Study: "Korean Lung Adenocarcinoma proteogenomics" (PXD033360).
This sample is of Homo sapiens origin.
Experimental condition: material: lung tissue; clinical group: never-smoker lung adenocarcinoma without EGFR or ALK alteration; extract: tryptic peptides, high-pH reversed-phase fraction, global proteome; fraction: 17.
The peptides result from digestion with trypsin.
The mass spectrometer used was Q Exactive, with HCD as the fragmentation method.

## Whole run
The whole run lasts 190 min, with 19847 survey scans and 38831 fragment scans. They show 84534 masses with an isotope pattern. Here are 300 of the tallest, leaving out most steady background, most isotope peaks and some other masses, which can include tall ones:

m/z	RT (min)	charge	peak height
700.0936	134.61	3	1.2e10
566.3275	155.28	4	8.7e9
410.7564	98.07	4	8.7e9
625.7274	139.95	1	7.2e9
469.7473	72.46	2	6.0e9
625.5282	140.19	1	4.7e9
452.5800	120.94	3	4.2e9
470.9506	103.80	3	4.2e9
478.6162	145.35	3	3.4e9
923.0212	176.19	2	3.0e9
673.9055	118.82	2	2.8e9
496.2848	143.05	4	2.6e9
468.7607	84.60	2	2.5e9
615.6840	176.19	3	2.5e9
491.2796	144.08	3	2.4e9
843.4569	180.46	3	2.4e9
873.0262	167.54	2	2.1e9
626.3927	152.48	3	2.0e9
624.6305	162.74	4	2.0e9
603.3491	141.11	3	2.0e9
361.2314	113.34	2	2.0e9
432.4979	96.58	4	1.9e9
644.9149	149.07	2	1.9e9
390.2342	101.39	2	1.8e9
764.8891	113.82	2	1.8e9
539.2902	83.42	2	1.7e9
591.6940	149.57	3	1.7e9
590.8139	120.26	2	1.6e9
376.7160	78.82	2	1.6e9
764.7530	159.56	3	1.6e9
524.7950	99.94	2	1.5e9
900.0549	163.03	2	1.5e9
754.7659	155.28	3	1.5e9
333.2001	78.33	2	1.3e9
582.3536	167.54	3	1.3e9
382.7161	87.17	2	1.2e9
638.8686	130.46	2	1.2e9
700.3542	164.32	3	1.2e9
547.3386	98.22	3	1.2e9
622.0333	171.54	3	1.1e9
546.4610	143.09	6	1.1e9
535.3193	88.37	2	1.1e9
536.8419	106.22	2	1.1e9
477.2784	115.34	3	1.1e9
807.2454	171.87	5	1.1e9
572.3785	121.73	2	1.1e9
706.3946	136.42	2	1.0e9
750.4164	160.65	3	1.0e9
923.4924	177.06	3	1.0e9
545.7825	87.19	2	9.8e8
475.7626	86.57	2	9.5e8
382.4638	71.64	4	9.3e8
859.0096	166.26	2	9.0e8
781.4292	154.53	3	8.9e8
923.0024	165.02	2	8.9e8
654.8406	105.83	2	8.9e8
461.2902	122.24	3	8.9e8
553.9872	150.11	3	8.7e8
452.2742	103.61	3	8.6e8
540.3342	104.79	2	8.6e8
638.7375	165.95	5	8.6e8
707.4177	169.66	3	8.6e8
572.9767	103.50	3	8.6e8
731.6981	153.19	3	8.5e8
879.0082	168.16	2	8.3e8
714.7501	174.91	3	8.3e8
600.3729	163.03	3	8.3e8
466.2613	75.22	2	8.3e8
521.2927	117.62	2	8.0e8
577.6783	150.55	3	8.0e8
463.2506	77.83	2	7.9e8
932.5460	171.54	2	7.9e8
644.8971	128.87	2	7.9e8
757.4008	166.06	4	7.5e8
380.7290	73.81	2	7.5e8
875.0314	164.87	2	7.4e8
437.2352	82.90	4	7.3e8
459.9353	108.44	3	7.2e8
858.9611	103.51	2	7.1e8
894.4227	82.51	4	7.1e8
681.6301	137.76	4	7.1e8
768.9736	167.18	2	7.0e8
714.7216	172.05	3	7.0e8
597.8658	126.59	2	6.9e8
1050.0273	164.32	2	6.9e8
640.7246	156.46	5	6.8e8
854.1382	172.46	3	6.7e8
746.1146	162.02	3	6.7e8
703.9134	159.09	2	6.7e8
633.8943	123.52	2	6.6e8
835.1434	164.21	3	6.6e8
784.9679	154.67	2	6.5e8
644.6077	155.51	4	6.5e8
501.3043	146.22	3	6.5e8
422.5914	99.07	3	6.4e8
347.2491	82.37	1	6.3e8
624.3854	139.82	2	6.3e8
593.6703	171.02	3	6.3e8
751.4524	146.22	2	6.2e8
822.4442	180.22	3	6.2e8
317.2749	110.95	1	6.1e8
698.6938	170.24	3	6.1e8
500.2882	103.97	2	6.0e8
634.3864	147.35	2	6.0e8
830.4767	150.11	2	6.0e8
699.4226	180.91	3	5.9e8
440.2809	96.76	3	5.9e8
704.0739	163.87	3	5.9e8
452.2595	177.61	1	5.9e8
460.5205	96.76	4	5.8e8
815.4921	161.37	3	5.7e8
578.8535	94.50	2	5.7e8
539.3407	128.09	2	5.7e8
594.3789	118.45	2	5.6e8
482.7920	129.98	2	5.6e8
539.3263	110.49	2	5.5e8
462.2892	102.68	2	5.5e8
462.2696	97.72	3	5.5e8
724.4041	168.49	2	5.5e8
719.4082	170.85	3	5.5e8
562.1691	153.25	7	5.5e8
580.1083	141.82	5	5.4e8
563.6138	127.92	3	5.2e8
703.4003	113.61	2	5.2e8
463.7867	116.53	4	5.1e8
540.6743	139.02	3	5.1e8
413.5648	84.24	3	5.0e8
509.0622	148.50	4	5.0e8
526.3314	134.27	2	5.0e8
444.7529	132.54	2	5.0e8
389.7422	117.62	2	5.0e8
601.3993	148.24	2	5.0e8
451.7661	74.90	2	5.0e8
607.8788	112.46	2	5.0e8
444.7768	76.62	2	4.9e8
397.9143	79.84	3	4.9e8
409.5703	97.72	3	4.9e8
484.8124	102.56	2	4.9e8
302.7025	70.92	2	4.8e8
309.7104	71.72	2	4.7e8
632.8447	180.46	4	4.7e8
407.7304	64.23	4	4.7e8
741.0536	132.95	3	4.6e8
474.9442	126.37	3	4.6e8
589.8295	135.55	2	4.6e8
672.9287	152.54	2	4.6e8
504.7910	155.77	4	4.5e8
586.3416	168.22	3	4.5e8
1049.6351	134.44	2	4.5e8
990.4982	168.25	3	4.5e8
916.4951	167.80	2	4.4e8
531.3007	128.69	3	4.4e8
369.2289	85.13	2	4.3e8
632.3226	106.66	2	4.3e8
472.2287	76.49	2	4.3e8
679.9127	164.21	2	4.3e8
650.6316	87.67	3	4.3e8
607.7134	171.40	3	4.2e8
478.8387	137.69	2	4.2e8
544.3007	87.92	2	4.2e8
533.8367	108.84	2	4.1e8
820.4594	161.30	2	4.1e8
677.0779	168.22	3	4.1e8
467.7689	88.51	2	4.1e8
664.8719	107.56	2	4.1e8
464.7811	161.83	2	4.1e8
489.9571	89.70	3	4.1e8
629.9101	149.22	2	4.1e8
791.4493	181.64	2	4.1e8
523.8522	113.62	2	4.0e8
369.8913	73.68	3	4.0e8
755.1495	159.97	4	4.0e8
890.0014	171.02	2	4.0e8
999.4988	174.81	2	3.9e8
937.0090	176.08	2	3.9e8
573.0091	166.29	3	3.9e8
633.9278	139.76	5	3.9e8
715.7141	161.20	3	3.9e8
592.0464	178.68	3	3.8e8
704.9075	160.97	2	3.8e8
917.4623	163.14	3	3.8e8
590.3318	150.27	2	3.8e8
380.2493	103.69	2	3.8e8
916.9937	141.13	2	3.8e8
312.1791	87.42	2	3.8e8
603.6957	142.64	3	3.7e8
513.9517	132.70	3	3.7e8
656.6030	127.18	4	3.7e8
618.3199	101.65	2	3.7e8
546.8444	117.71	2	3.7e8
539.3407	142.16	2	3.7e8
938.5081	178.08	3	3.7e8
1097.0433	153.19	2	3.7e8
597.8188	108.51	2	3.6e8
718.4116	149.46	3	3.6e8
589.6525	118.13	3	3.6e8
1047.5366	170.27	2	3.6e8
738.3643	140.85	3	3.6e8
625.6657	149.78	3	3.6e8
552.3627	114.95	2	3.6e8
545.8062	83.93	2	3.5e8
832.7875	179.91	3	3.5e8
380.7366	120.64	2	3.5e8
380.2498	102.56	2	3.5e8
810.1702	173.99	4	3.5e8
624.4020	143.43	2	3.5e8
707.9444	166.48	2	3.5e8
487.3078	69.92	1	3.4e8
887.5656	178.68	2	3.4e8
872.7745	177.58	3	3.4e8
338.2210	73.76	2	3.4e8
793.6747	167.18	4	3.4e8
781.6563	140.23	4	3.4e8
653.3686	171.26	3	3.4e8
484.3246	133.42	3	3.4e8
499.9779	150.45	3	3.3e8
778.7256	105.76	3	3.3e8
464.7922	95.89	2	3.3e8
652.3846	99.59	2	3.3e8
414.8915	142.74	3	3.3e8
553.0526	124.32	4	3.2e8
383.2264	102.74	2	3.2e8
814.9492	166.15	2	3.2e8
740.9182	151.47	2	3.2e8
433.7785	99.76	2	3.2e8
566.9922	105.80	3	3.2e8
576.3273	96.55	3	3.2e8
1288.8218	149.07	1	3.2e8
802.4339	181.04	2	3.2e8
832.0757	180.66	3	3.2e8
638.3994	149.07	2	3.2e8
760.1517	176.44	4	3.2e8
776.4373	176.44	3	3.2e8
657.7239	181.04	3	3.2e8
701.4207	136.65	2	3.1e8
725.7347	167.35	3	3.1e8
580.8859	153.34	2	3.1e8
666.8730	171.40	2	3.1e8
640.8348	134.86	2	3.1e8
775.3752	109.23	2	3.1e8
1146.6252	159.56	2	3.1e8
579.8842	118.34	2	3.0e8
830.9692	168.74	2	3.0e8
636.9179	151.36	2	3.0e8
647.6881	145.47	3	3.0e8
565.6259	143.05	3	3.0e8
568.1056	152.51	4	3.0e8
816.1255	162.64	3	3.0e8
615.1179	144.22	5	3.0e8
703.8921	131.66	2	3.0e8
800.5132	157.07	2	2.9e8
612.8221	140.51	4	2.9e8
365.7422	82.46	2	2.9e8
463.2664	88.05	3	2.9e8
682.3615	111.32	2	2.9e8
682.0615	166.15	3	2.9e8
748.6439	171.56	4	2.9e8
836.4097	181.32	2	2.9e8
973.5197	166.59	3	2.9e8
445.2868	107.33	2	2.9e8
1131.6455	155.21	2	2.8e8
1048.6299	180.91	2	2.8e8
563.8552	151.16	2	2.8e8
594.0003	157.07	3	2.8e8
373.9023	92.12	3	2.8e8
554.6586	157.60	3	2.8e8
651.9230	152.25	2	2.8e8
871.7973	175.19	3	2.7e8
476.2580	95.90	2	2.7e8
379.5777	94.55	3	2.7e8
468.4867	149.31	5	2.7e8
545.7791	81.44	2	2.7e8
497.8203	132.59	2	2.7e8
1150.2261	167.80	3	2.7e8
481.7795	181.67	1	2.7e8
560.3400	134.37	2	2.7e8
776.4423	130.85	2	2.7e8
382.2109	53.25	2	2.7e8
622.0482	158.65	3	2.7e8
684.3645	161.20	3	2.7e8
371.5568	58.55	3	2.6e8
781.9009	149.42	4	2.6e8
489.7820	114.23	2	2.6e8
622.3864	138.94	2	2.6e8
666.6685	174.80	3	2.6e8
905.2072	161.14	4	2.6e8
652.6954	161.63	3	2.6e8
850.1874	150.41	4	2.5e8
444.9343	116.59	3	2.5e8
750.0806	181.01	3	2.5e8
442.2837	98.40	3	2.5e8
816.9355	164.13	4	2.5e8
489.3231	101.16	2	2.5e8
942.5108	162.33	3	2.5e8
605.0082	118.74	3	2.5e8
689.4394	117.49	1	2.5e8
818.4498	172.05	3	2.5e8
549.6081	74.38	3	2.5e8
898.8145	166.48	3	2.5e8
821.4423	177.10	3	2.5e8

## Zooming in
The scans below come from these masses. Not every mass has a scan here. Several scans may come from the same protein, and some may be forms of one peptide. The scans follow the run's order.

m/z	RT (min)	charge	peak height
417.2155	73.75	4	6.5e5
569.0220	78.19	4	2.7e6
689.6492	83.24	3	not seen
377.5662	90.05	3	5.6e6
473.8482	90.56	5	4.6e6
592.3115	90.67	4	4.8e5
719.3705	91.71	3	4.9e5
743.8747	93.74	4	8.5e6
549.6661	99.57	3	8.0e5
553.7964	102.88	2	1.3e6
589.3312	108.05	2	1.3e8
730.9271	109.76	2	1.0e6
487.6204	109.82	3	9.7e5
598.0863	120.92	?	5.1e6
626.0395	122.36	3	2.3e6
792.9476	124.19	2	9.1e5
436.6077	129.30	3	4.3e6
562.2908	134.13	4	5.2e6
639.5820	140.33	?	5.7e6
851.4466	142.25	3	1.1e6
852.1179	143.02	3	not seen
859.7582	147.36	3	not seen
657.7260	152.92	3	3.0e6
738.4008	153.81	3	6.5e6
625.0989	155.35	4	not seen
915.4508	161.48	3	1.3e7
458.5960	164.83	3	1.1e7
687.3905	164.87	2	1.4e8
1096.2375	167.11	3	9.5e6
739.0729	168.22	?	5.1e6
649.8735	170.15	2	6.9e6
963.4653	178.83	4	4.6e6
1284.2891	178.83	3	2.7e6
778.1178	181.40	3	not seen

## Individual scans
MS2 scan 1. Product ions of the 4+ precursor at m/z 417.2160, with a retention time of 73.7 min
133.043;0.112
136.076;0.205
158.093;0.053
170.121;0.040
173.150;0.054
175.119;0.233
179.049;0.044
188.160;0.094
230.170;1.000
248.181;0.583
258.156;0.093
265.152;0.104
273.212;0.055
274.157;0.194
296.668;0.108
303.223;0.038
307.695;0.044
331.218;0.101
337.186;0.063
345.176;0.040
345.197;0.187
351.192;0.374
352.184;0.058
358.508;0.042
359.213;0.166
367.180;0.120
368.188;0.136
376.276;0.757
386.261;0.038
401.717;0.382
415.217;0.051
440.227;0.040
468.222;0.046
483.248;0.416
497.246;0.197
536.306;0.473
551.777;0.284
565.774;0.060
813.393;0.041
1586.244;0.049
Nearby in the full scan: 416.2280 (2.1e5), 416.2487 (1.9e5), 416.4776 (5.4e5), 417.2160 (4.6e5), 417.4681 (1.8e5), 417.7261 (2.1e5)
Matched peaks:
376.28 → y1
536.31 → y2
337.19 → y3^2+
359.21 → b1
351.19 → b4^2+
497.25 → b6^2+
565.77 → b7^2+
813.39 → b5-NH3
331.22 → a1
133.04 → imm. C(cam)
136.08 → imm. Y
230.17 → intact tag
Match: (+229.16)-EARDEYHC(+57.02)K(+229.16)
Reliability: 0.99
Source protein: Delta(14)-sterol reductase LBR (LBR, Q14739)

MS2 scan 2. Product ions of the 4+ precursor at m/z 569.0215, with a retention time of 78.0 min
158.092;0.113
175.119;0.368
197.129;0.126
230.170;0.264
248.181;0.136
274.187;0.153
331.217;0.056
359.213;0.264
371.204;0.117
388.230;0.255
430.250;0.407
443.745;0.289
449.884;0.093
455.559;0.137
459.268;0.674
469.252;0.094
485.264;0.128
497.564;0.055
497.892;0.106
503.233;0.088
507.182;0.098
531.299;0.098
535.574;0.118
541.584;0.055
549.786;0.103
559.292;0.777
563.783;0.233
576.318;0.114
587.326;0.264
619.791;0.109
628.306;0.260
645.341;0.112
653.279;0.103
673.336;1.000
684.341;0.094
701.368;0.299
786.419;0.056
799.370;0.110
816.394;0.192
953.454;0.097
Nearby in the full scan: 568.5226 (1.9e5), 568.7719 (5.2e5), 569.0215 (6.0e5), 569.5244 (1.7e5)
Matched peaks:
175.12 → y1
274.19 → y2
388.23 → y3
459.27 → y4
587.33 → y5
701.37 → y6
816.39 → y7
953.45 → y8
359.21 → b1
430.25 → b2
559.29 → b3
673.34 → b4
786.42 → b5
158.09 → y1-NH3
371.20 → y3-NH3
684.34 → y6-NH3
799.37 → y7-NH3
331.22 → a1
531.30 → a3
645.34 → a4
230.17 → intact tag
Match: (+229.16)-EAENLM(+15.99)QEEHDNQANVR at M+1
Reliability: 0.90
Source protein: Antiviral innate immune response effector IFIT1 (IFIT1, P09914)

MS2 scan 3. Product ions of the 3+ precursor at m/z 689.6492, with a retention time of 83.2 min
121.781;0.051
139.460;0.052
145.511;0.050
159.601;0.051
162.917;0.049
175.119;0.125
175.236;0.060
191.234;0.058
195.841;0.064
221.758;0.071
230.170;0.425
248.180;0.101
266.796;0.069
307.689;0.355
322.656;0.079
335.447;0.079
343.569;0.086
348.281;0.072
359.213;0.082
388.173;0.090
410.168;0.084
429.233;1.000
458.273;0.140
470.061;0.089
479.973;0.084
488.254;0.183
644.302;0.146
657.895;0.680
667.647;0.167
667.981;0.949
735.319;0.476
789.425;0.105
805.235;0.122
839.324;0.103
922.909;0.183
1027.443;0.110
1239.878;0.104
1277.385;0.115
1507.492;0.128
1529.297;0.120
Matched peaks:
175.12 → y1
458.27 → y4
307.69 → y5^2+
429.23 → y8^2+
359.21 → b1
488.25 → b2
735.32 → b4
667.65 → p-CH4SO^3+
230.17 → intact tag
667.98 → p-CH4SO^3+ M+1
Match: (+229.16)-EEC(+57.02)SPNM(+15.99)DAGDRVSPR at M+2
Reliability: 0.80
Alternative assignments: (+229.16)-EEC(+57.02)SP(+15.99)NMDAGDRVSPR at M+2 [0.10]
The site of the modification is ambiguous.
Source protein: Ras-related protein Rab-20 (RAB20, Q9NX57)

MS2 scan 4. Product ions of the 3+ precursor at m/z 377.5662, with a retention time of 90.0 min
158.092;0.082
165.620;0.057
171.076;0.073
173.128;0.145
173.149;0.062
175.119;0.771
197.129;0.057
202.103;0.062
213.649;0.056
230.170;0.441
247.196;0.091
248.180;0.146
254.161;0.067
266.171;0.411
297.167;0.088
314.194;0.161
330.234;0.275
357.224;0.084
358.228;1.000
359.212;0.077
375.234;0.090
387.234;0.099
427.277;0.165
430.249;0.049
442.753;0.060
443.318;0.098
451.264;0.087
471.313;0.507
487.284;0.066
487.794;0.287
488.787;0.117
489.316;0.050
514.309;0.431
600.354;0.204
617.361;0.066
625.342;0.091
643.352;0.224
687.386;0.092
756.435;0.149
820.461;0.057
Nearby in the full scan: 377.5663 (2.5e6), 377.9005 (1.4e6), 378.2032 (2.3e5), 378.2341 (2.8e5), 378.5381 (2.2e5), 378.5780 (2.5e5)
Matched peaks:
175.12 → y1
266.17 → y4^2+
387.23 → y6^2+
358.23 → b1
471.31 → b2
600.35 → b3
687.39 → b4
158.09 → y1-NH3
314.19 → y2-NH3
427.28 → y3-NH3
514.31 → y4-NH3
643.35 → y5-NH3
756.44 → y6-NH3
330.23 → a1
443.32 → a2
357.22 → int. SLR
230.17 → intact tag
Match: (+229.16)-QLESLRR
Reliability: 0.99
Source protein: Mini-chromosome maintenance complex-binding protein (MCMBP, Q9BTE3)

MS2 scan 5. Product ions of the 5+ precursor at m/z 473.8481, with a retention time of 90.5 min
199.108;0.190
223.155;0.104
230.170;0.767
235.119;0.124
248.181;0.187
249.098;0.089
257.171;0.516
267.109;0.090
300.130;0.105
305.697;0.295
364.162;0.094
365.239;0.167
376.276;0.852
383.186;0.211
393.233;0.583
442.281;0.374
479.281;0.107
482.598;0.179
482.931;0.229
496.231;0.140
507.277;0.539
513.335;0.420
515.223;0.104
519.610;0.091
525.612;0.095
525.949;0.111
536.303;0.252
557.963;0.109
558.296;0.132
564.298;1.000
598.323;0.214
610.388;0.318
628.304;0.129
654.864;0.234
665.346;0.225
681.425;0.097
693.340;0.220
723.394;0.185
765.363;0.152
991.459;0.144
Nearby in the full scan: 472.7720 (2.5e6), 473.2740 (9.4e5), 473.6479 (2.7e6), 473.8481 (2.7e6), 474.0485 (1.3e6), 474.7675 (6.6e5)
Matched peaks:
376.28 → y1
513.34 → y2
257.17 → y2^2+
610.39 → y3
305.70 → y3^2+
681.43 → y4
598.32 → y8^2+
654.86 → y9^2+
723.39 → y10^2+
482.60 → y10^3+
525.61 → y11^3+
557.96 → y12^3+
393.23 → b1
507.28 → b2
564.30 → b3
693.34 → b4
365.24 → a1
479.28 → a2
536.30 → a3
665.35 → a4
235.12 → int. PH
249.10 → int. EH-H2O
267.11 → int. EH
364.16 → int. PEH
515.22 → int. ERND
230.17 → intact tag
482.93 → y10^3+ M+1
525.95 → y11^3+ M+1
558.30 → y12^3+ M+1
Match: (+229.16)-YNGEPEHIERNDAPHK(+229.16) at M+1
Reliability: 0.99
Source protein: Delta(14)-sterol reductase LBR (LBR, Q14739)

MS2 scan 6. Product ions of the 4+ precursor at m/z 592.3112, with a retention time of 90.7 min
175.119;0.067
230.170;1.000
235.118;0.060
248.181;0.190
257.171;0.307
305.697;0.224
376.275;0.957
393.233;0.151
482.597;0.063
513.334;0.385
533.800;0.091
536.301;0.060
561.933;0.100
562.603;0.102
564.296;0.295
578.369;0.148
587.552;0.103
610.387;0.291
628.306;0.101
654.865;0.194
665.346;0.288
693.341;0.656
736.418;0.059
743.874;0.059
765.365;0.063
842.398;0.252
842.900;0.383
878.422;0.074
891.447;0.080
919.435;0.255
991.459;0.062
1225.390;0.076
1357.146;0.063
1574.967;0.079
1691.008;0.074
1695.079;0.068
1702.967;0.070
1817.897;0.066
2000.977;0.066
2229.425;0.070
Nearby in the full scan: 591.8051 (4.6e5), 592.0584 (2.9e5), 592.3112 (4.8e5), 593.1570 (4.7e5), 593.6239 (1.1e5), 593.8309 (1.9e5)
Matched peaks:
376.28 → y1
513.33 → y2
257.17 → y2^2+
610.39 → y3
305.70 → y3^2+
533.80 → y7^2+
654.87 → y9^2+
482.60 → y10^3+
393.23 → b1
564.30 → b3
693.34 → b4
919.44 → b6
842.40 → b12^2+
561.93 → b12^3+
536.30 → a3
665.35 → a4
587.55 → p-NH3^4+
235.12 → int. PH
230.17 → intact tag
842.90 → b12^2+ M+1
Match: (+229.16)-YNGEPEHIERNDAPHK(+229.16) at M+2
Reliability: 0.99
Source protein: Delta(14)-sterol reductase LBR (LBR, Q14739)

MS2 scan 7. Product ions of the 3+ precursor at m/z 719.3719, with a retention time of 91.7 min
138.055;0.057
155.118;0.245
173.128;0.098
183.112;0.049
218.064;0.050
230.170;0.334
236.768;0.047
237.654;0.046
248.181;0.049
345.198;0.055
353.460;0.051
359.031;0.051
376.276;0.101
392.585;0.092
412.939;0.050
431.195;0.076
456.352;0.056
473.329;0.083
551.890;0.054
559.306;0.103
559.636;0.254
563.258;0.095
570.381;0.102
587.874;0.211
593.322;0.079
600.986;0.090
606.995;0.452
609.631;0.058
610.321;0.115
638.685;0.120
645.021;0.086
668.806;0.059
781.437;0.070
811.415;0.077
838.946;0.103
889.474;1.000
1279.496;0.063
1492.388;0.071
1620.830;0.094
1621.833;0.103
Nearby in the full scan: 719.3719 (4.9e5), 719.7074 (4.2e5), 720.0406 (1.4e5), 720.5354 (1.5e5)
Matched peaks: none made
Match: none found

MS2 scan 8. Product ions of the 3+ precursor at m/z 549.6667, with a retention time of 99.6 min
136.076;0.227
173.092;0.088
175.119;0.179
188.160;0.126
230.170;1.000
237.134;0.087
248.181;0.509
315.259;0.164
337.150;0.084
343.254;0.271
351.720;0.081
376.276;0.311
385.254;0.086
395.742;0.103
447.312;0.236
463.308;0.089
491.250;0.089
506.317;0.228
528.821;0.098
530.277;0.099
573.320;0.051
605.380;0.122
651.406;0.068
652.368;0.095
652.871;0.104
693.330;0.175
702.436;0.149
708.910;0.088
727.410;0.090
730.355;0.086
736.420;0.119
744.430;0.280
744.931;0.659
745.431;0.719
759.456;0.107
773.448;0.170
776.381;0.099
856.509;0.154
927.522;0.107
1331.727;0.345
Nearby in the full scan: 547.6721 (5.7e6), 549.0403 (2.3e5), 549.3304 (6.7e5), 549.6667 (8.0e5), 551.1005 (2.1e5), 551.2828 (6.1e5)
Matched peaks:
376.28 → y1
447.31 → y2
605.38 → y4
702.44 → y5
351.72 → y5^2+
759.46 → y6
856.51 → y7
652.37 → y10^2+
343.25 → b1
506.32 → b2
395.74 → b4^2+
773.45 → b4-NH3
927.52 → b6-NH3
315.26 → a1
136.08 → imm. Y
230.17 → intact tag
652.87 → y10^2+ M+1
Match: (+229.16)-LYQRPGPGTAK(+229.16) at M+1
Reliability: 0.99
Source protein: Alpha-N-acetylgalactosaminide alpha-2,6-sialyltransferase 1 (ST6GALNAC1, Q9NSC7)

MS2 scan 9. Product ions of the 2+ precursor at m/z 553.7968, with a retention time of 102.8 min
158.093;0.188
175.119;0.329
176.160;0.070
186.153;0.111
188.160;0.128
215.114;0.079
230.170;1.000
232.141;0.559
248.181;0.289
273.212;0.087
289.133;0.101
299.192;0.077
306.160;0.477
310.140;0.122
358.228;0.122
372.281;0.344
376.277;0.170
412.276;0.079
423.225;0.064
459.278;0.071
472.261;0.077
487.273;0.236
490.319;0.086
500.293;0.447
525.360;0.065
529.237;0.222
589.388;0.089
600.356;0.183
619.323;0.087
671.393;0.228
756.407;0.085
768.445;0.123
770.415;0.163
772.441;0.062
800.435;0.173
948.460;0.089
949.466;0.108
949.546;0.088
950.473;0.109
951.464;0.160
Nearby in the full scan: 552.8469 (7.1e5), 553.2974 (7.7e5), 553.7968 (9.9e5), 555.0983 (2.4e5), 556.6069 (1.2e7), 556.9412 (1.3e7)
Matched peaks:
175.12 → y1
306.16 → y2
619.32 → y5
358.23 → b1
487.27 → b2
600.36 → b3
671.39 → b4
800.44 → b5
158.09 → y1-NH3
289.13 → y2-NH3
459.28 → a2
772.44 → a5
230.17 → intact tag
Match: (+229.16)-QEIAEMR at M+1
Reliability: 0.99
Source protein: Neutrophil cytosol factor 4 (NCF4, Q15080)

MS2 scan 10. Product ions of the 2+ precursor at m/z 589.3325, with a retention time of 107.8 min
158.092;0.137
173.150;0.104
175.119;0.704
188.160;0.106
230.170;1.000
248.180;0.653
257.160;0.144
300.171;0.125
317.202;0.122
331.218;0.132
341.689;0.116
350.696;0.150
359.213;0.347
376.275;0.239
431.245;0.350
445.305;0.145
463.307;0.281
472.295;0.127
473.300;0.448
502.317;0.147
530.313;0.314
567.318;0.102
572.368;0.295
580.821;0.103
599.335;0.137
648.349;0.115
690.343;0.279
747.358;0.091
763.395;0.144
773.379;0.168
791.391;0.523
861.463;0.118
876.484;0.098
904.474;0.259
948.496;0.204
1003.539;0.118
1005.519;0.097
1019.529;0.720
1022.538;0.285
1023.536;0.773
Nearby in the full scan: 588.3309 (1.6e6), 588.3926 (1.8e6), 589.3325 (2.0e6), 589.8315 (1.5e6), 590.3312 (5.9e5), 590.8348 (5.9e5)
Matched peaks:
175.12 → y1
648.35 → y5
861.46 → y7
317.20 → b1
431.25 → b2
530.31 → b3
690.34 → b4
791.39 → b5
904.47 → b6
1003.54 → b7
158.09 → y1-NH3
257.16 → y2-NH3
773.38 → b5-H2O
502.32 → a3
763.40 → a5
876.48 → a6
580.82 → p-NH3^2+
230.17 → intact tag
Match: (+229.16)-SNVC(+57.02)TLVR
Reliability: 0.99
Source protein: Neutrophil elastase (ELANE, P08246)

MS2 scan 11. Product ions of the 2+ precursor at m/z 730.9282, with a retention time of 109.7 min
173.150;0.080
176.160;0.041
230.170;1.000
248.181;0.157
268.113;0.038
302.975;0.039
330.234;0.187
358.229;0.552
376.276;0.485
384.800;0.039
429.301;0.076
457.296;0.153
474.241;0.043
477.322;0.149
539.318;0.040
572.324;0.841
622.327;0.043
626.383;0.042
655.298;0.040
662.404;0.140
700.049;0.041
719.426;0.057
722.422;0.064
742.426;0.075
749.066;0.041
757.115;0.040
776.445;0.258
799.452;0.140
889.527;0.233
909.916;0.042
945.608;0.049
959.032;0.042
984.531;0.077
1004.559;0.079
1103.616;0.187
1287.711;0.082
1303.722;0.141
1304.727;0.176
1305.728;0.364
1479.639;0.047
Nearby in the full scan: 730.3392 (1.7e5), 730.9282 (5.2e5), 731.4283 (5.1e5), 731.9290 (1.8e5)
Matched peaks:
376.28 → y1
477.32 → y2
662.40 → y4
719.43 → y5
776.45 → y6
889.53 → y7
1004.56 → y8
1103.62 → y9
358.23 → b1
457.30 → b2
572.32 → b3
742.43 → b5
799.45 → b6
984.53 → b8
330.23 → a1
429.30 → a2
722.42 → p-NH3^2+
230.17 → intact tag
Match: (+229.16)-QVDIGGGQTK(+229.16)
Reliability: 0.99
Source protein: Endoplasmic reticulum chaperone BiP (HSPA5, P11021)

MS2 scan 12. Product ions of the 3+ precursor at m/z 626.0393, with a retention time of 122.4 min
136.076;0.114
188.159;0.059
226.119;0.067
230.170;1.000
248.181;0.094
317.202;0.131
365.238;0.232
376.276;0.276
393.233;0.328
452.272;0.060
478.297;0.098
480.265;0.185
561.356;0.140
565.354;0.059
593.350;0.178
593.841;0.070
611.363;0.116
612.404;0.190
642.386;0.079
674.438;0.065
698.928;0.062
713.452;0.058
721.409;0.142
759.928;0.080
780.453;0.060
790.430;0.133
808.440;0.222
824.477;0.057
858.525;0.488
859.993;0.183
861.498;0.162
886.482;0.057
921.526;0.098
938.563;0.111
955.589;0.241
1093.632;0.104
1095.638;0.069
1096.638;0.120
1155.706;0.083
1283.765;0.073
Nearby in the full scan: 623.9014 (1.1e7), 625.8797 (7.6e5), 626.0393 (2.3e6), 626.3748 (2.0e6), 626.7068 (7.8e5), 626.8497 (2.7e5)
Matched peaks:
376.28 → y1
955.59 → y6
478.30 → y6^2+
1155.71 → y8
1283.77 → y9
642.39 → y9^2+
698.93 → y10^2+
780.45 → y11^2+
317.20 → b1
480.27 → b2
593.35 → b3
721.41 → b4
808.44 → b5
921.53 → b6
612.40 → y3-NH3
713.45 → y4-NH3
938.56 → y6-NH3
790.43 → b5-H2O
452.27 → a2
565.35 → a3
226.12 → int. PQ
136.08 → imm. Y
230.17 → intact tag
Match: (+229.16)-SYIQSLPQTPRK(+229.16)
Reliability: 0.99
Source protein: Mitogen-activated protein kinase 13 (MAPK13, O15264)

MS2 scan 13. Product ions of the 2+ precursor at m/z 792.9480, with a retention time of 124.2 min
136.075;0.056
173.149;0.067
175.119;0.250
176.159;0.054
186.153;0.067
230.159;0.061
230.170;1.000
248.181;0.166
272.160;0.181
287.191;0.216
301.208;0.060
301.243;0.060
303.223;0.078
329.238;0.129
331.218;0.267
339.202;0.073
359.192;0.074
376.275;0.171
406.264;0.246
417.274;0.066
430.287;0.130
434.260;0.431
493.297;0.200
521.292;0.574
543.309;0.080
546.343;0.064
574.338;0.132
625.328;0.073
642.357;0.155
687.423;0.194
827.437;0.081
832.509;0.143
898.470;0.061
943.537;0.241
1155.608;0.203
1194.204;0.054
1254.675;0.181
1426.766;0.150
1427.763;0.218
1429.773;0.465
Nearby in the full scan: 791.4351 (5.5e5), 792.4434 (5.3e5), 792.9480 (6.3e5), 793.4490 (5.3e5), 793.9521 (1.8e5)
Matched peaks:
175.12 → y1
642.36 → y5
827.44 → y7
898.47 → y8
1155.61 → y11
1254.68 → y12
331.22 → b1
430.29 → b2
574.34 → b4
687.42 → b5
943.54 → b8
625.33 → y5-NH3
303.22 → a1
546.34 → a4
272.16 → int. SLA
339.20 → int. QPL
230.17 → intact tag
Match: (+229.16)-TVGSLAGQPLQER
Reliability: 0.99
Source protein: Apolipoprotein E (APOE, P02649)

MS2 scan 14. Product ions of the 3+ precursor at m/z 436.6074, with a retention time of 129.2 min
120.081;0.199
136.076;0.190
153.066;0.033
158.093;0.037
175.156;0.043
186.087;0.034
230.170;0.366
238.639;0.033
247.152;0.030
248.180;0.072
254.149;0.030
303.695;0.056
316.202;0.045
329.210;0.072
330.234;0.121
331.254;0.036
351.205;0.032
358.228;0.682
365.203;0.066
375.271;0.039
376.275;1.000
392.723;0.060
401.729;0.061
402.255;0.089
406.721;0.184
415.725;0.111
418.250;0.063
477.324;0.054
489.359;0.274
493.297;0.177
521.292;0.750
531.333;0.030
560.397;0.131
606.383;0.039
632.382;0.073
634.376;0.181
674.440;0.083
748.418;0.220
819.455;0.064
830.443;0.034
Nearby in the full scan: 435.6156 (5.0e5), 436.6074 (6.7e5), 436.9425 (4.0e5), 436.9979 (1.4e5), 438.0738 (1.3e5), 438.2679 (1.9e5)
Matched peaks:
376.28 → y1
489.36 → y2
560.40 → y3
674.44 → y4
358.23 → b1
521.29 → b2
634.38 → b3
748.42 → b4
819.46 → b5
329.21 → y4-NH3^2+
330.23 → a1
493.30 → a2
606.38 → a3
158.09 → int. NA-CO
186.09 → int. NA
136.08 → imm. Y
230.17 → intact tag
Match: (+229.16)-QYINAIK(+229.16)
Reliability: 0.60
Alternative assignments: (+229.16)-GAYLNALK(+229.16) [0.30]
The evidence is split between these peptides.

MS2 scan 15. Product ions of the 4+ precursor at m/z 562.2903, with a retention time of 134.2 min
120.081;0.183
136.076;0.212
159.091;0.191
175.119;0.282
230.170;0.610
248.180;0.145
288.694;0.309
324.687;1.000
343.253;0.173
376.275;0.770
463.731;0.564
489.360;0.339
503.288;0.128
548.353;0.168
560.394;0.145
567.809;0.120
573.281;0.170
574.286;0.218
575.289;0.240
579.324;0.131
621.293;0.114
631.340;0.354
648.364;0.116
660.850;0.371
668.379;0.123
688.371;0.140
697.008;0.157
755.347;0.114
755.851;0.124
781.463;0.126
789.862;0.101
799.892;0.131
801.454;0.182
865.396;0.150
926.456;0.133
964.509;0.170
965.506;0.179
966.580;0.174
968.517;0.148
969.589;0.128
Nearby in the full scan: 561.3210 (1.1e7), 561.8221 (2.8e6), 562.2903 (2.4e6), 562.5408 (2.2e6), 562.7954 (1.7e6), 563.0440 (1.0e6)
Matched peaks:
376.28 → y1
489.36 → y2
560.39 → y3
503.29 → y6^2+
567.81 → y7^2+
660.85 → y8^2+
799.89 → y10^2+
648.36 → b3
324.69 → b3^2+
926.46 → b5
463.73 → b5^2+
621.29 → b7^2+
631.34 → b3-NH3
755.35 → b9-NH3^2+
120.08 → imm. F
136.08 → imm. Y
159.09 → imm. W
230.17 → intact tag
755.85 → b9-NH3^2+ M+1
Match: (+229.16)-RFDYDWEREC(+57.02)AIK(+229.16)
Reliability: 0.99
Source protein: Ubiquitin carboxyl-terminal hydrolase 9X (USP9X, Q93008) (or a close relative)

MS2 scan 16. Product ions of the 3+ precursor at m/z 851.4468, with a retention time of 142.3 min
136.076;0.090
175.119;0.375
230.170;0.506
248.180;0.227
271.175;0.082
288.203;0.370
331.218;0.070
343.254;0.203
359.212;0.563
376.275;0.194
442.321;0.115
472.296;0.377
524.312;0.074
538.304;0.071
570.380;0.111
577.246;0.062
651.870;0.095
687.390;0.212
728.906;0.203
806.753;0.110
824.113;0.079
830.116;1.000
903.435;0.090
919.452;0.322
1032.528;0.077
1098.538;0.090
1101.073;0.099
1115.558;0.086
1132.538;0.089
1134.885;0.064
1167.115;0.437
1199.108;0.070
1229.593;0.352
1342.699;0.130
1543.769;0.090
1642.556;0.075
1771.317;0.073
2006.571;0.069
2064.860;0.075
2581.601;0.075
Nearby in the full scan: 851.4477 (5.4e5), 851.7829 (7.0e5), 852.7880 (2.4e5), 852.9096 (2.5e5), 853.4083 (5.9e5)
Matched peaks:
175.12 → y1
288.20 → y2
919.45 → y8
1032.53 → y9
343.25 → b1
442.32 → b2
570.38 → b3
538.30 → b7^2+
651.87 → b9^2+
687.39 → b10^2+
271.18 → y2-NH3
830.12 → p-CH4SO^3+
136.08 → imm. Y
230.17 → intact tag
Match: (+229.16)-LVQYRGEVQAM(+15.99)LGQSTEELR
Reliability: 0.99
Source protein: Apolipoprotein E (APOE, P02649)

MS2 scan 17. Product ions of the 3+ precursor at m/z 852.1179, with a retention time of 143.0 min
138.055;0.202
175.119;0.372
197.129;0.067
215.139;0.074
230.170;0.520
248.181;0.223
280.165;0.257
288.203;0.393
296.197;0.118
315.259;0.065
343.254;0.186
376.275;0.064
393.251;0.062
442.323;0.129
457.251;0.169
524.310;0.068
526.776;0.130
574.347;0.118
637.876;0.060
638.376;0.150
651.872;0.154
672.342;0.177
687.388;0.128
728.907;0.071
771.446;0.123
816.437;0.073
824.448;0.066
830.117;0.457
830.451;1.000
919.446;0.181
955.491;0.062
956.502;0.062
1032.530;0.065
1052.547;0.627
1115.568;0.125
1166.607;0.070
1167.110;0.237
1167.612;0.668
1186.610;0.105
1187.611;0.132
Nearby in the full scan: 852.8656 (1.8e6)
Matched peaks:
175.12 → y1
288.20 → y2
919.45 → y8
1032.53 → y9
343.25 → b1
442.32 → b2
651.87 → b9^2+
687.39 → b10^2+
1115.57 → y10-CH4SO
1186.61 → y11-CH4SO
315.26 → a1
830.12 → p-CH4SO^3+
230.17 → intact tag
830.45 → p-CH4SO^3+ M+1
1187.61 → y11-CH4SO M+1
Match: (+229.16)-LVQYRGEVQAM(+15.99)LGQSTEELR at M+2
Reliability: 0.90
Source protein: Apolipoprotein E (APOE, P02649)

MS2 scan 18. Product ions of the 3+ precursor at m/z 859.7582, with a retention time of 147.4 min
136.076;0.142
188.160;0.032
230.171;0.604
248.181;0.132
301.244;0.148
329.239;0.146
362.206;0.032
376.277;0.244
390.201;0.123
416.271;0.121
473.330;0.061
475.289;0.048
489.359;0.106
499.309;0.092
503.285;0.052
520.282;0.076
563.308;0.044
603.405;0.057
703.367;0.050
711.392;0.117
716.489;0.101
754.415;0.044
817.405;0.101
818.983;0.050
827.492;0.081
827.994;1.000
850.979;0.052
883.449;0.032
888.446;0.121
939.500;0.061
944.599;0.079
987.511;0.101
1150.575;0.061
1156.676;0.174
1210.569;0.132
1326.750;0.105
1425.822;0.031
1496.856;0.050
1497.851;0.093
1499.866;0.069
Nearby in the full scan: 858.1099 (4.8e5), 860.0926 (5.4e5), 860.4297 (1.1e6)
Matched peaks:
376.28 → y1
754.42 → y4
883.45 → y5
520.28 → y6^2+
390.20 → b1
503.29 → b2
703.37 → b4
817.41 → b5
888.45 → b6
987.51 → b7
1150.58 → b8
362.21 → a1
475.29 → a2
136.08 → imm. Y
230.17 → intact tag
Match: (+229.16)-C(+57.02)LAENAVYLC(+57.02)DREAC(+57.02)FK(+229.16)
Reliability: 0.99
Source protein: Ubiquitin carboxyl-terminal hydrolase 9X (USP9X, Q93008) (or a close relative)

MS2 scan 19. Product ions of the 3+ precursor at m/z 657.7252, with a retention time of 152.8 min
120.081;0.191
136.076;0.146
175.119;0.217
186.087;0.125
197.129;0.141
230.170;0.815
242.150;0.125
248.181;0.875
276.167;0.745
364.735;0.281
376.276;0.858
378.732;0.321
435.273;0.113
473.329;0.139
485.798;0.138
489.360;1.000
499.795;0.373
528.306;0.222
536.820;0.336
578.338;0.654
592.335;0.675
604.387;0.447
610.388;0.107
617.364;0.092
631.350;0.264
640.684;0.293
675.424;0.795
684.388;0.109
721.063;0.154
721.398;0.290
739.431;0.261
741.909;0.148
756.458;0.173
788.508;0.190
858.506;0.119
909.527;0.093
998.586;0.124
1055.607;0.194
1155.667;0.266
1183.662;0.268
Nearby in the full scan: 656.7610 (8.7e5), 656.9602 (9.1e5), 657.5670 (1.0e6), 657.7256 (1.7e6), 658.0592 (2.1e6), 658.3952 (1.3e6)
Matched peaks:
376.28 → y1
489.36 → y2
604.39 → y3
675.42 → y4
788.51 → y5
756.46 → b4
378.73 → b4^2+
435.27 → b5^2+
998.59 → b6
499.80 → b6^2+
1055.61 → b7
528.31 → b7^2+
1183.66 → b8
592.34 → b8^2+
741.91 → b11^2+
610.39 → b3-NH3
739.43 → b4-NH3
1155.67 → a8
186.09 → int. GQ
242.15 → int. LQ
230.17 → intact tag
Match: (+229.16)-RLQELEGQIADLK(+229.16)
Reliability: 0.99
Source protein: Chromosome-associated kinesin KIF4A (KIF4A, O95239)

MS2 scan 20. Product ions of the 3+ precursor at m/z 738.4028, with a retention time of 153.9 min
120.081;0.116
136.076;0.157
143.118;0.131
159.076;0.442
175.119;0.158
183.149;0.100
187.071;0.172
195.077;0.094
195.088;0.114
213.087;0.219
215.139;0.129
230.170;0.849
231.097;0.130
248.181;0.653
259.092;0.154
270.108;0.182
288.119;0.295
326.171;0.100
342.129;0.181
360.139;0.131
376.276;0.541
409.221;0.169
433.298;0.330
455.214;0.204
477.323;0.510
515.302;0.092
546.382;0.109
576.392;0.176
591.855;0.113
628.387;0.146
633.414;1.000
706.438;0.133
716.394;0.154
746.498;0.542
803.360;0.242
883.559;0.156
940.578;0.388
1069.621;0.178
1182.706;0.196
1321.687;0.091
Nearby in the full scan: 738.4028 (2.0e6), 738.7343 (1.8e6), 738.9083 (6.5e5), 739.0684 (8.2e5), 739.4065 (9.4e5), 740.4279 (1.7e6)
Matched peaks:
376.28 → y1
477.32 → y2
576.39 → y3
633.41 → y4
746.50 → y5
883.56 → y6
940.58 → y7
1069.62 → y8
1182.71 → y9
591.86 → y9^2+
159.08 → b2
288.12 → b3
270.11 → b3-H2O
187.07 → int. GE
195.09 → int. GH
213.09 → int. ET-H2O
215.14 → int. TI
231.10 → int. ET
259.09 → int. EE
342.13 → int. EET-H2O
360.14 → int. EET
230.17 → intact tag
Match: TGETGIEETILEGHLGVTK(+229.16)
Reliability: 0.99
Source protein: Ubiquitin carboxyl-terminal hydrolase 9X (USP9X, Q93008)

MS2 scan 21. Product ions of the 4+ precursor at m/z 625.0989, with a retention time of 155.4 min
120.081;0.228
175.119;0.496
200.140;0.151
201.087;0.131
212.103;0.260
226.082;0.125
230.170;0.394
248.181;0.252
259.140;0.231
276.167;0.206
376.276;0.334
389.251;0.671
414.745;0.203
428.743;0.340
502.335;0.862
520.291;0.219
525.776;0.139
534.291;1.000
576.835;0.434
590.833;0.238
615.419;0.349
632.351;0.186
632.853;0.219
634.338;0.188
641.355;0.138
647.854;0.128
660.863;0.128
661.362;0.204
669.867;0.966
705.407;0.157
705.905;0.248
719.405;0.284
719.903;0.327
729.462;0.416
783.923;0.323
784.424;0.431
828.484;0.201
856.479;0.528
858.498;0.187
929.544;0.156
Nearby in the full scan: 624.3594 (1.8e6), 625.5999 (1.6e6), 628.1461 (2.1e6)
Matched peaks:
175.12 → y1
276.17 → y2
389.25 → y3
502.34 → y4
615.42 → y5
729.46 → y6
858.50 → y7
929.54 → y8
856.48 → b4
428.74 → b4^2+
534.29 → b6^2+
590.83 → b7^2+
641.36 → b8^2+
669.87 → b9^2+
783.92 → b11^2+
259.14 → y2-NH3
705.91 → y13-H2O^2+
525.78 → b6-NH3^2+
632.35 → b8-H2O^2+
660.86 → b9-H2O^2+
828.48 → a4
201.09 → int. EA
212.10 → int. PN
120.08 → imm. F
230.17 → intact tag
632.85 → b8-H2O^2+ M+1
661.36 → b9-H2O^2+ M+1
784.42 → b11^2+ M+1
Match: (+229.16)-RWFHPNITGVEAENLLLTR at M+2
Reliability: 0.99
Source protein: Tyrosine-protein phosphatase non-receptor type 11 (PTPN11, Q06124)

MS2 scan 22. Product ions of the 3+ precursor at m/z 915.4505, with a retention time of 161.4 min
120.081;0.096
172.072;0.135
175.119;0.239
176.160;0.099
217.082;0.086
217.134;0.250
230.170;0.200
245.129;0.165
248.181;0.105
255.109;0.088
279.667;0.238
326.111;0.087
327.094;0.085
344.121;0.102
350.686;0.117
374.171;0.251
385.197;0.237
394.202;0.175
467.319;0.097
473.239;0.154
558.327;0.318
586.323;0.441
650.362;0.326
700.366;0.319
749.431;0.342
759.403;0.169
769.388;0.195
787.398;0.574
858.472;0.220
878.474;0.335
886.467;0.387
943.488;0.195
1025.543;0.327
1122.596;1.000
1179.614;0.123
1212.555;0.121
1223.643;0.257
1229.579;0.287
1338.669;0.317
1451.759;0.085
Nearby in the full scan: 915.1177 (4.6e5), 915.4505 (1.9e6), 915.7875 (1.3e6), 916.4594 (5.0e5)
Matched peaks:
175.12 → y1
650.36 → y5
749.43 → y6
878.47 → y7
1025.54 → y8
1122.60 → y9
1223.64 → y10
1338.67 → y11
1451.76 → y12
473.24 → b2-CH4SO
586.32 → b3-CH4SO
700.37 → b4-CH4SO
787.40 → b5-CH4SO
886.47 → b6-CH4SO
943.49 → b7-CH4SO
1229.58 → b10-CH4SO
344.12 → int. GNGD
374.17 → int. PFE
120.08 → imm. F
230.17 → intact tag
Match: (+229.16)-M(+15.99)C(+57.02)INSVGNGDIDTPFEVSQFLR
Reliability: 0.90
Source protein: Translin-associated protein X (TSNAX, Q99598)

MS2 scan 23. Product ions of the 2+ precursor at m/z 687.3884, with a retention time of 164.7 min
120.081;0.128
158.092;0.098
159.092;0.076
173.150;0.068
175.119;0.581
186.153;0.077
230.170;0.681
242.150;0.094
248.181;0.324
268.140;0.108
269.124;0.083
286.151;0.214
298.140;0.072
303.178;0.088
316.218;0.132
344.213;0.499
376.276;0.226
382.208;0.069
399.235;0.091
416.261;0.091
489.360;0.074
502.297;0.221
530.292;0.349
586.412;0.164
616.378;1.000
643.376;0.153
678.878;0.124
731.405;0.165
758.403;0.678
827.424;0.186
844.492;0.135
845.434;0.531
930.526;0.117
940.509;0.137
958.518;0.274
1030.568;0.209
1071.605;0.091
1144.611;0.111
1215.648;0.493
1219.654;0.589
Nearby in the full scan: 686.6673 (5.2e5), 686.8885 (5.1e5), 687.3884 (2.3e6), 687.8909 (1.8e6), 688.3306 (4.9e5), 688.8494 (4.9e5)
Matched peaks:
175.12 → y1
303.18 → y2
416.26 → y3
616.38 → y5
731.41 → y6
844.49 → y7
1030.57 → y8
344.21 → b1
530.29 → b2
643.38 → b3
758.40 → b4
845.43 → b5
958.52 → b6
1071.61 → b7
158.09 → y1-NH3
286.15 → y2-NH3
399.24 → y3-NH3
827.42 → b5-H2O
940.51 → b6-H2O
316.22 → a1
502.30 → a2
930.53 → a6
678.88 → p-NH3^2+
242.15 → int. IQ
159.09 → imm. W
230.17 → intact tag
Match: (+229.16)-NWIDSIIQR
Reliability: 0.99
Source protein: Neutrophil elastase (ELANE, P08246)

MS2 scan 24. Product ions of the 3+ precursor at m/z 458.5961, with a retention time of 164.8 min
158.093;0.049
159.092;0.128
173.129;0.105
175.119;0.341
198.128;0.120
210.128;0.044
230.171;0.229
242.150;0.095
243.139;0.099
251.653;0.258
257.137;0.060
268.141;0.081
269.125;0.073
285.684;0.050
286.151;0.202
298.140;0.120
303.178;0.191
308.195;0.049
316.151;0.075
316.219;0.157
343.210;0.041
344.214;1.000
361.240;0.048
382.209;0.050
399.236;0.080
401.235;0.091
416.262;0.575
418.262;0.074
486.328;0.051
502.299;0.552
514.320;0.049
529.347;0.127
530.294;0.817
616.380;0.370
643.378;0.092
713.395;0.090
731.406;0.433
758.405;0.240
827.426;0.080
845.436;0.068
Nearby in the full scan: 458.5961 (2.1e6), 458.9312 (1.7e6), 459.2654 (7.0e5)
Same neutral mass as scan 23, at another charge and at about the same time. The peaks in common include that scan's b3, b4, b5, y1, y2, y3, y5 and y6.
Matched peaks:
175.12 → y1
303.18 → y2
416.26 → y3
529.35 → y4
616.38 → y5
731.41 → y6
344.21 → b1
530.29 → b2
643.38 → b3
758.41 → b4
845.44 → b5
158.09 → y1-NH3
286.15 → y2-NH3
399.24 → y3-NH3
713.40 → y6-H2O
827.43 → b5-H2O
316.22 → a1
502.30 → a2
242.15 → int. IQ
298.14 → int. IDS-H2O
316.15 → int. IDS
159.09 → imm. W
230.17 → intact tag
Match: (+229.16)-NWIDSIIQR
Reliability: 0.99
Source protein: Neutrophil elastase (ELANE, P08246)

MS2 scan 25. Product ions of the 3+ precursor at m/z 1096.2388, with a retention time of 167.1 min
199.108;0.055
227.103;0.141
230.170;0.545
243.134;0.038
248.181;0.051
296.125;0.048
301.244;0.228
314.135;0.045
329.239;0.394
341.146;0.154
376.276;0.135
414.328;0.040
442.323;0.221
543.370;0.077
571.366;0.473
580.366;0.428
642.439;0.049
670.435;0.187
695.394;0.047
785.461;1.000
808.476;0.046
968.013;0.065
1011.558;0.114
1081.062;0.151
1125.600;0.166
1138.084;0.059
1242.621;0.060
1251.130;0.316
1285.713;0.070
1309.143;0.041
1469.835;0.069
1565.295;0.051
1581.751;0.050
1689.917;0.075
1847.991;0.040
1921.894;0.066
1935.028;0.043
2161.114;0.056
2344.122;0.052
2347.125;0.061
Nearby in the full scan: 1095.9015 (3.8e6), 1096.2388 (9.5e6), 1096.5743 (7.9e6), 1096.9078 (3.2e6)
Matched peaks:
376.28 → y1
580.37 → y3
695.39 → y4
808.48 → y5
1285.71 → y9
1469.84 → y11
1689.92 → y13
1847.99 → y15
1935.03 → y16
968.01 → y16^2+
2161.11 → y18
1081.06 → y18^2+
1138.08 → y19^2+
1251.13 → y21^2+
329.24 → b1
442.32 → b2
571.37 → b3
670.44 → b4
785.46 → b5
1011.56 → b7
1125.60 → b8
1242.62 → y21-NH3^2+
301.24 → a1
414.33 → a2
543.37 → a3
642.44 → a4
199.11 → int. PE-CO
227.10 → int. PE
243.13 → int. LE
296.13 → int. PES-H2O
314.14 → int. PES
341.15 → int. PEN
230.17 → intact tag
Match: (+229.16)-VLEVDPENPESSAGYAISAYRLDGFK(+229.16) at M+1
Reliability: 0.99
Source protein: Antiviral innate immune response effector IFIT1 (IFIT1, P09914)

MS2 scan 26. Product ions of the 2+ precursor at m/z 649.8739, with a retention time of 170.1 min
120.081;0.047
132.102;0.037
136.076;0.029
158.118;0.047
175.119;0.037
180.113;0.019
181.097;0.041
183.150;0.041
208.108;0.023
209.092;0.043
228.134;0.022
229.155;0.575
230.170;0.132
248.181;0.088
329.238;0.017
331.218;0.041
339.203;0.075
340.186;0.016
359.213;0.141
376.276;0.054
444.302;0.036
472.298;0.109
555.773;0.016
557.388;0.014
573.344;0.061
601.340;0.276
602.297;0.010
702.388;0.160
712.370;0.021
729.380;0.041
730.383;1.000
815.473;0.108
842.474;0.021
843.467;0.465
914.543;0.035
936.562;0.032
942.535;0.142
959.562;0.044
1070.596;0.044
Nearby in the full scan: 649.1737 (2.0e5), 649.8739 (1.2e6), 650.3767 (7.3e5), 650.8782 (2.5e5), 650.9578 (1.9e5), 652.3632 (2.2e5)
Matched peaks:
132.10 → y1
229.16 → y2
359.21 → b1
472.30 → b2
601.34 → b3
730.38 → b4
843.47 → b5
942.54 → b6
1070.60 → b7
339.20 → y3-H2O
340.19 → y3-NH3
712.37 → b4-H2O
331.22 → a1
444.30 → a2
573.34 → a3
702.39 → a4
815.47 → a5
914.54 → a6
228.13 → int. VQ
230.17 → intact tag
Match: (+229.16)-ELEEIVQPI
Reliability: 0.99
Source protein: Endoplasmic reticulum chaperone BiP (HSPA5, P11021)

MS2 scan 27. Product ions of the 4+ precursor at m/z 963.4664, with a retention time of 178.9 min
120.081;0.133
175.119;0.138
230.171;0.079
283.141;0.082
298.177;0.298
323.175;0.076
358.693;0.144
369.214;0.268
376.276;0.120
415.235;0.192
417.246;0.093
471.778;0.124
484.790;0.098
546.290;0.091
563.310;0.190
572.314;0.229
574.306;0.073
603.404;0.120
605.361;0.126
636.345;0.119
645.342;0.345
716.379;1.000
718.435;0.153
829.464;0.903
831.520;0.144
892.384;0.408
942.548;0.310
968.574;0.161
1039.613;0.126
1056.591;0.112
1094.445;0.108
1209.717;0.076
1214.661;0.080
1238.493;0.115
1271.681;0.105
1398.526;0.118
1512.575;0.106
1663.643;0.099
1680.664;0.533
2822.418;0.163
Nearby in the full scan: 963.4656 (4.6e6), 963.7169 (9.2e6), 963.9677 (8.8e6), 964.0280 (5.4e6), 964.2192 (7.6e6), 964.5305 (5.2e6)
Matched peaks:
175.12 → y1
417.25 → y3
546.29 → y4
892.38 → y7
1094.45 → y9
1238.49 → y11
1398.53 → y12
1512.58 → y13
1680.66 → y15
574.31 → b3
645.34 → b4
716.38 → b5
829.46 → b6
942.55 → b7
1056.59 → b8
1214.66 → b10
1271.68 → b11
1663.64 → y15-NH3
283.14 → int. PAN
120.08 → imm. F
230.17 → intact tag
Match: (+229.16)-DQTAALLNSAGLGAADLFVLPANC(+57.02)GSSDGC(+57.02)EELER
Reliability: 0.99
Source protein: Immunity-related GTPase family Q protein (IRGQ, Q8WZA9)

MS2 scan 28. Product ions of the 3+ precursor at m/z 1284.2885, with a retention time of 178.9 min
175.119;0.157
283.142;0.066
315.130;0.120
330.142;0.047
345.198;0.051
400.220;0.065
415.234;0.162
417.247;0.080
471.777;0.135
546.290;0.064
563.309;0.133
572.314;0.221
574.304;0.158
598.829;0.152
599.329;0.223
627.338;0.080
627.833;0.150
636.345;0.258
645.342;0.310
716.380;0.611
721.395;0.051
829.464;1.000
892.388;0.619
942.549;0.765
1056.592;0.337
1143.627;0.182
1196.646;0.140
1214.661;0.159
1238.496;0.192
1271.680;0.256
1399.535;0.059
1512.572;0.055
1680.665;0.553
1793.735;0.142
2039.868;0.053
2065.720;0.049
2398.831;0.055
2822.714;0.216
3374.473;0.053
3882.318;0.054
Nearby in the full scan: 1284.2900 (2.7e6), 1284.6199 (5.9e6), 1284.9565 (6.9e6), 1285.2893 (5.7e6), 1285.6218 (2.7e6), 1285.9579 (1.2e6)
Same neutral mass as scan 27, at another charge and at about the same time. The peaks in common include that scan's b11, y1, y3, y4, y7, y11, y13 and y15.
Matched peaks:
175.12 → y1
417.25 → y3
546.29 → y4
892.39 → y7
1238.50 → y11
1512.57 → y13
1680.67 → y15
1793.74 → y16
2039.87 → y18
345.20 → b1
574.30 → b3
645.34 → b4
716.38 → b5
829.46 → b6
942.55 → b7
1056.59 → b8
1143.63 → b9
1214.66 → b10
1271.68 → b11
400.22 → y3-NH3
627.34 → b4-H2O
1196.65 → b10-H2O
283.14 → int. PAN
315.13 → int. GAAD
330.14 → int. NSAG
Match: (+229.16)-DQTAALLNSAGLGAADLFVLPANC(+57.02)GSSDGC(+57.02)EELER
Reliability: 0.99
Source protein: Immunity-related GTPase family Q protein (IRGQ, Q8WZA9)

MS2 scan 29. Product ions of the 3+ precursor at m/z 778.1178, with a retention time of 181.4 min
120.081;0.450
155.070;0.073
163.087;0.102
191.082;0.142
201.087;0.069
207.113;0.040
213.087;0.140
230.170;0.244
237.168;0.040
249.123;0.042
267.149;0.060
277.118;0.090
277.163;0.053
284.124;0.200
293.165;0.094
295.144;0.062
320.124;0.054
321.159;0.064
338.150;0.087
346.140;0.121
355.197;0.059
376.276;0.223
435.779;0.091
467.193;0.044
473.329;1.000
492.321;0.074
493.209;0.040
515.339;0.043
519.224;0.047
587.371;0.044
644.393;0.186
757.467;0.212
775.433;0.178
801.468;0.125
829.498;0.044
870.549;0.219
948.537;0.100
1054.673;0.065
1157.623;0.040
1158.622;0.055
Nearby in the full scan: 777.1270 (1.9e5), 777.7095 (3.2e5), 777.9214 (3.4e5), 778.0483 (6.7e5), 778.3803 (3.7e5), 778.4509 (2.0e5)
Matched peaks:
376.28 → y1
473.33 → y2
237.17 → y2^2+
515.34 → b3
757.47 → b5
870.55 → b6
1054.67 → b8
213.09 → int. DP
120.08 → imm. F
230.17 → intact tag
Match: (+229.16)-LTALELIAFLATEEDPK(+229.16)
Reliability: 0.90
Source protein: Activating signal cointegrator 1 complex subunit 3 (ASCC3, Q8N3C0)

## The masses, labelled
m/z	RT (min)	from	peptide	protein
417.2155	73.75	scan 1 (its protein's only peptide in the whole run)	(+229.16)-EARDEYHC(+57.02)K(+229.16)	LBR (rests on one peptide)
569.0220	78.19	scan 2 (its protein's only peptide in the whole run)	(+229.16)-EAENLM(+15.99)QEEHDNQANVR at M+1	IFIT1 (rests on one peptide)
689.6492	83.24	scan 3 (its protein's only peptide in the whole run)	(+229.16)-EEC(+57.02)SPNM(+15.99)DAGDRVSPR at M+2 (site uncertain)	RAB20 (rests on one peptide)
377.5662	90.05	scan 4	(+229.16)-QLESLRR	MCMBP
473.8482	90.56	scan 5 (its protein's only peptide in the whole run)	(+229.16)-YNGEPEHIERNDAPHK(+229.16) at M+1	LBR (rests on one peptide)
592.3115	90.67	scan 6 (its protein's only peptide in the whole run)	(+229.16)-YNGEPEHIERNDAPHK(+229.16) at M+2	LBR (rests on one peptide)
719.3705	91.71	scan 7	unknown	-
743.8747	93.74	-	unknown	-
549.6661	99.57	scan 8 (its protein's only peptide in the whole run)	(+229.16)-LYQRPGPGTAK(+229.16) at M+1	ST6GALNAC1 (rests on one peptide)
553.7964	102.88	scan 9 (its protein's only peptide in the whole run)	(+229.16)-QEIAEMR at M+1	NCF4 (rests on one peptide)
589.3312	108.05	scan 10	(+229.16)-SNVC(+57.02)TLVR	ELANE
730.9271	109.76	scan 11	(+229.16)-QVDIGGGQTK(+229.16)	HSPA5
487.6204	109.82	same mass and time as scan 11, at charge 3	(+229.16)-QVDIGGGQTK(+229.16)	HSPA5
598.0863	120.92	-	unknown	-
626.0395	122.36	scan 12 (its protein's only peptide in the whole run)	(+229.16)-SYIQSLPQTPRK(+229.16)	MAPK13 (rests on one peptide)
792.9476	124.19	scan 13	(+229.16)-TVGSLAGQPLQER	APOE
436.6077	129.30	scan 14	(+229.16)-QYINAIK(+229.16) (uncertain)	-
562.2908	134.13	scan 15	(+229.16)-RFDYDWEREC(+57.02)AIK(+229.16)	USP9X (or a close relative)
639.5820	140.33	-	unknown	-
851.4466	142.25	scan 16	(+229.16)-LVQYRGEVQAM(+15.99)LGQSTEELR	APOE
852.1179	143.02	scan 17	(+229.16)-LVQYRGEVQAM(+15.99)LGQSTEELR at M+2	APOE
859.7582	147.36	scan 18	(+229.16)-C(+57.02)LAENAVYLC(+57.02)DREAC(+57.02)FK(+229.16)	USP9X (or a close relative)
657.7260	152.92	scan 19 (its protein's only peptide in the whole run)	(+229.16)-RLQELEGQIADLK(+229.16)	KIF4A (rests on one peptide)
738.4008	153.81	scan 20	TGETGIEETILEGHLGVTK(+229.16)	USP9X
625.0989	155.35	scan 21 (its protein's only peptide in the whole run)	(+229.16)-RWFHPNITGVEAENLLLTR at M+2	PTPN11 (rests on one peptide)
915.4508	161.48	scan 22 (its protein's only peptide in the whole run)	(+229.16)-M(+15.99)C(+57.02)INSVGNGDIDTPFEVSQFLR	TSNAX (rests on one peptide)
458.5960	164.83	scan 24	(+229.16)-NWIDSIIQR	ELANE
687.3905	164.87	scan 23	(+229.16)-NWIDSIIQR	ELANE
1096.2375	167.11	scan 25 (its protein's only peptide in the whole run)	(+229.16)-VLEVDPENPESSAGYAISAYRLDGFK(+229.16) at M+1	IFIT1 (rests on one peptide)
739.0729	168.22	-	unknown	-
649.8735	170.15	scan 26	(+229.16)-ELEEIVQPI	HSPA5
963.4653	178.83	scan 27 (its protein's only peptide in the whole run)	(+229.16)-DQTAALLNSAGLGAADLFVLPANC(+57.02)GSSDGC(+57.02)EELER	IRGQ (rests on one peptide)
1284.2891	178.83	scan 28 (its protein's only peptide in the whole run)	(+229.16)-DQTAALLNSAGLGAADLFVLPANC(+57.02)GSSDGC(+57.02)EELER	IRGQ (rests on one peptide)
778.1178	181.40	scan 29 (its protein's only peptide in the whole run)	(+229.16)-LTALELIAFLATEEDPK(+229.16)	ASCC3 (rests on one peptide)

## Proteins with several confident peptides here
- Scans 1, 5 and 6: 2 peptides of Delta(14)-sterol reductase LBR (LBR, Q14739). These scans cover residues 132-147 and 584-592 of its 615 residues.
- Scans 2 and 25: 2 peptides of Antiviral innate immune response effector IFIT1 (IFIT1, P09914). These scans cover residues 77-93 and 167-192 of its 478 residues.
- Scans 10, 23 and 24: 2 peptides of Neutrophil elastase (ELANE, P08246). These scans cover residues 184-191 and 240-248 of its 267 residues.
- Scans 11 and 26: 2 peptides of Endoplasmic reticulum chaperone BiP (HSPA5, P11021). These scans cover residues 129-138 and 622-630 of its 654 residues.
- Scans 13, 16 and 17: 2 peptides of Apolipoprotein E (APOE, P02649). These scans cover residues 133-152 and 212-224 of its 317 residues.
- Scans 15, 18 and 20: 3 peptides of Ubiquitin carboxyl-terminal hydrolase 9X (USP9X, Q93008). These scans cover residues 683-699, 1417-1435 and 1799-1811 of its 2554 residues. 2 of the peptides could also come from a close relative.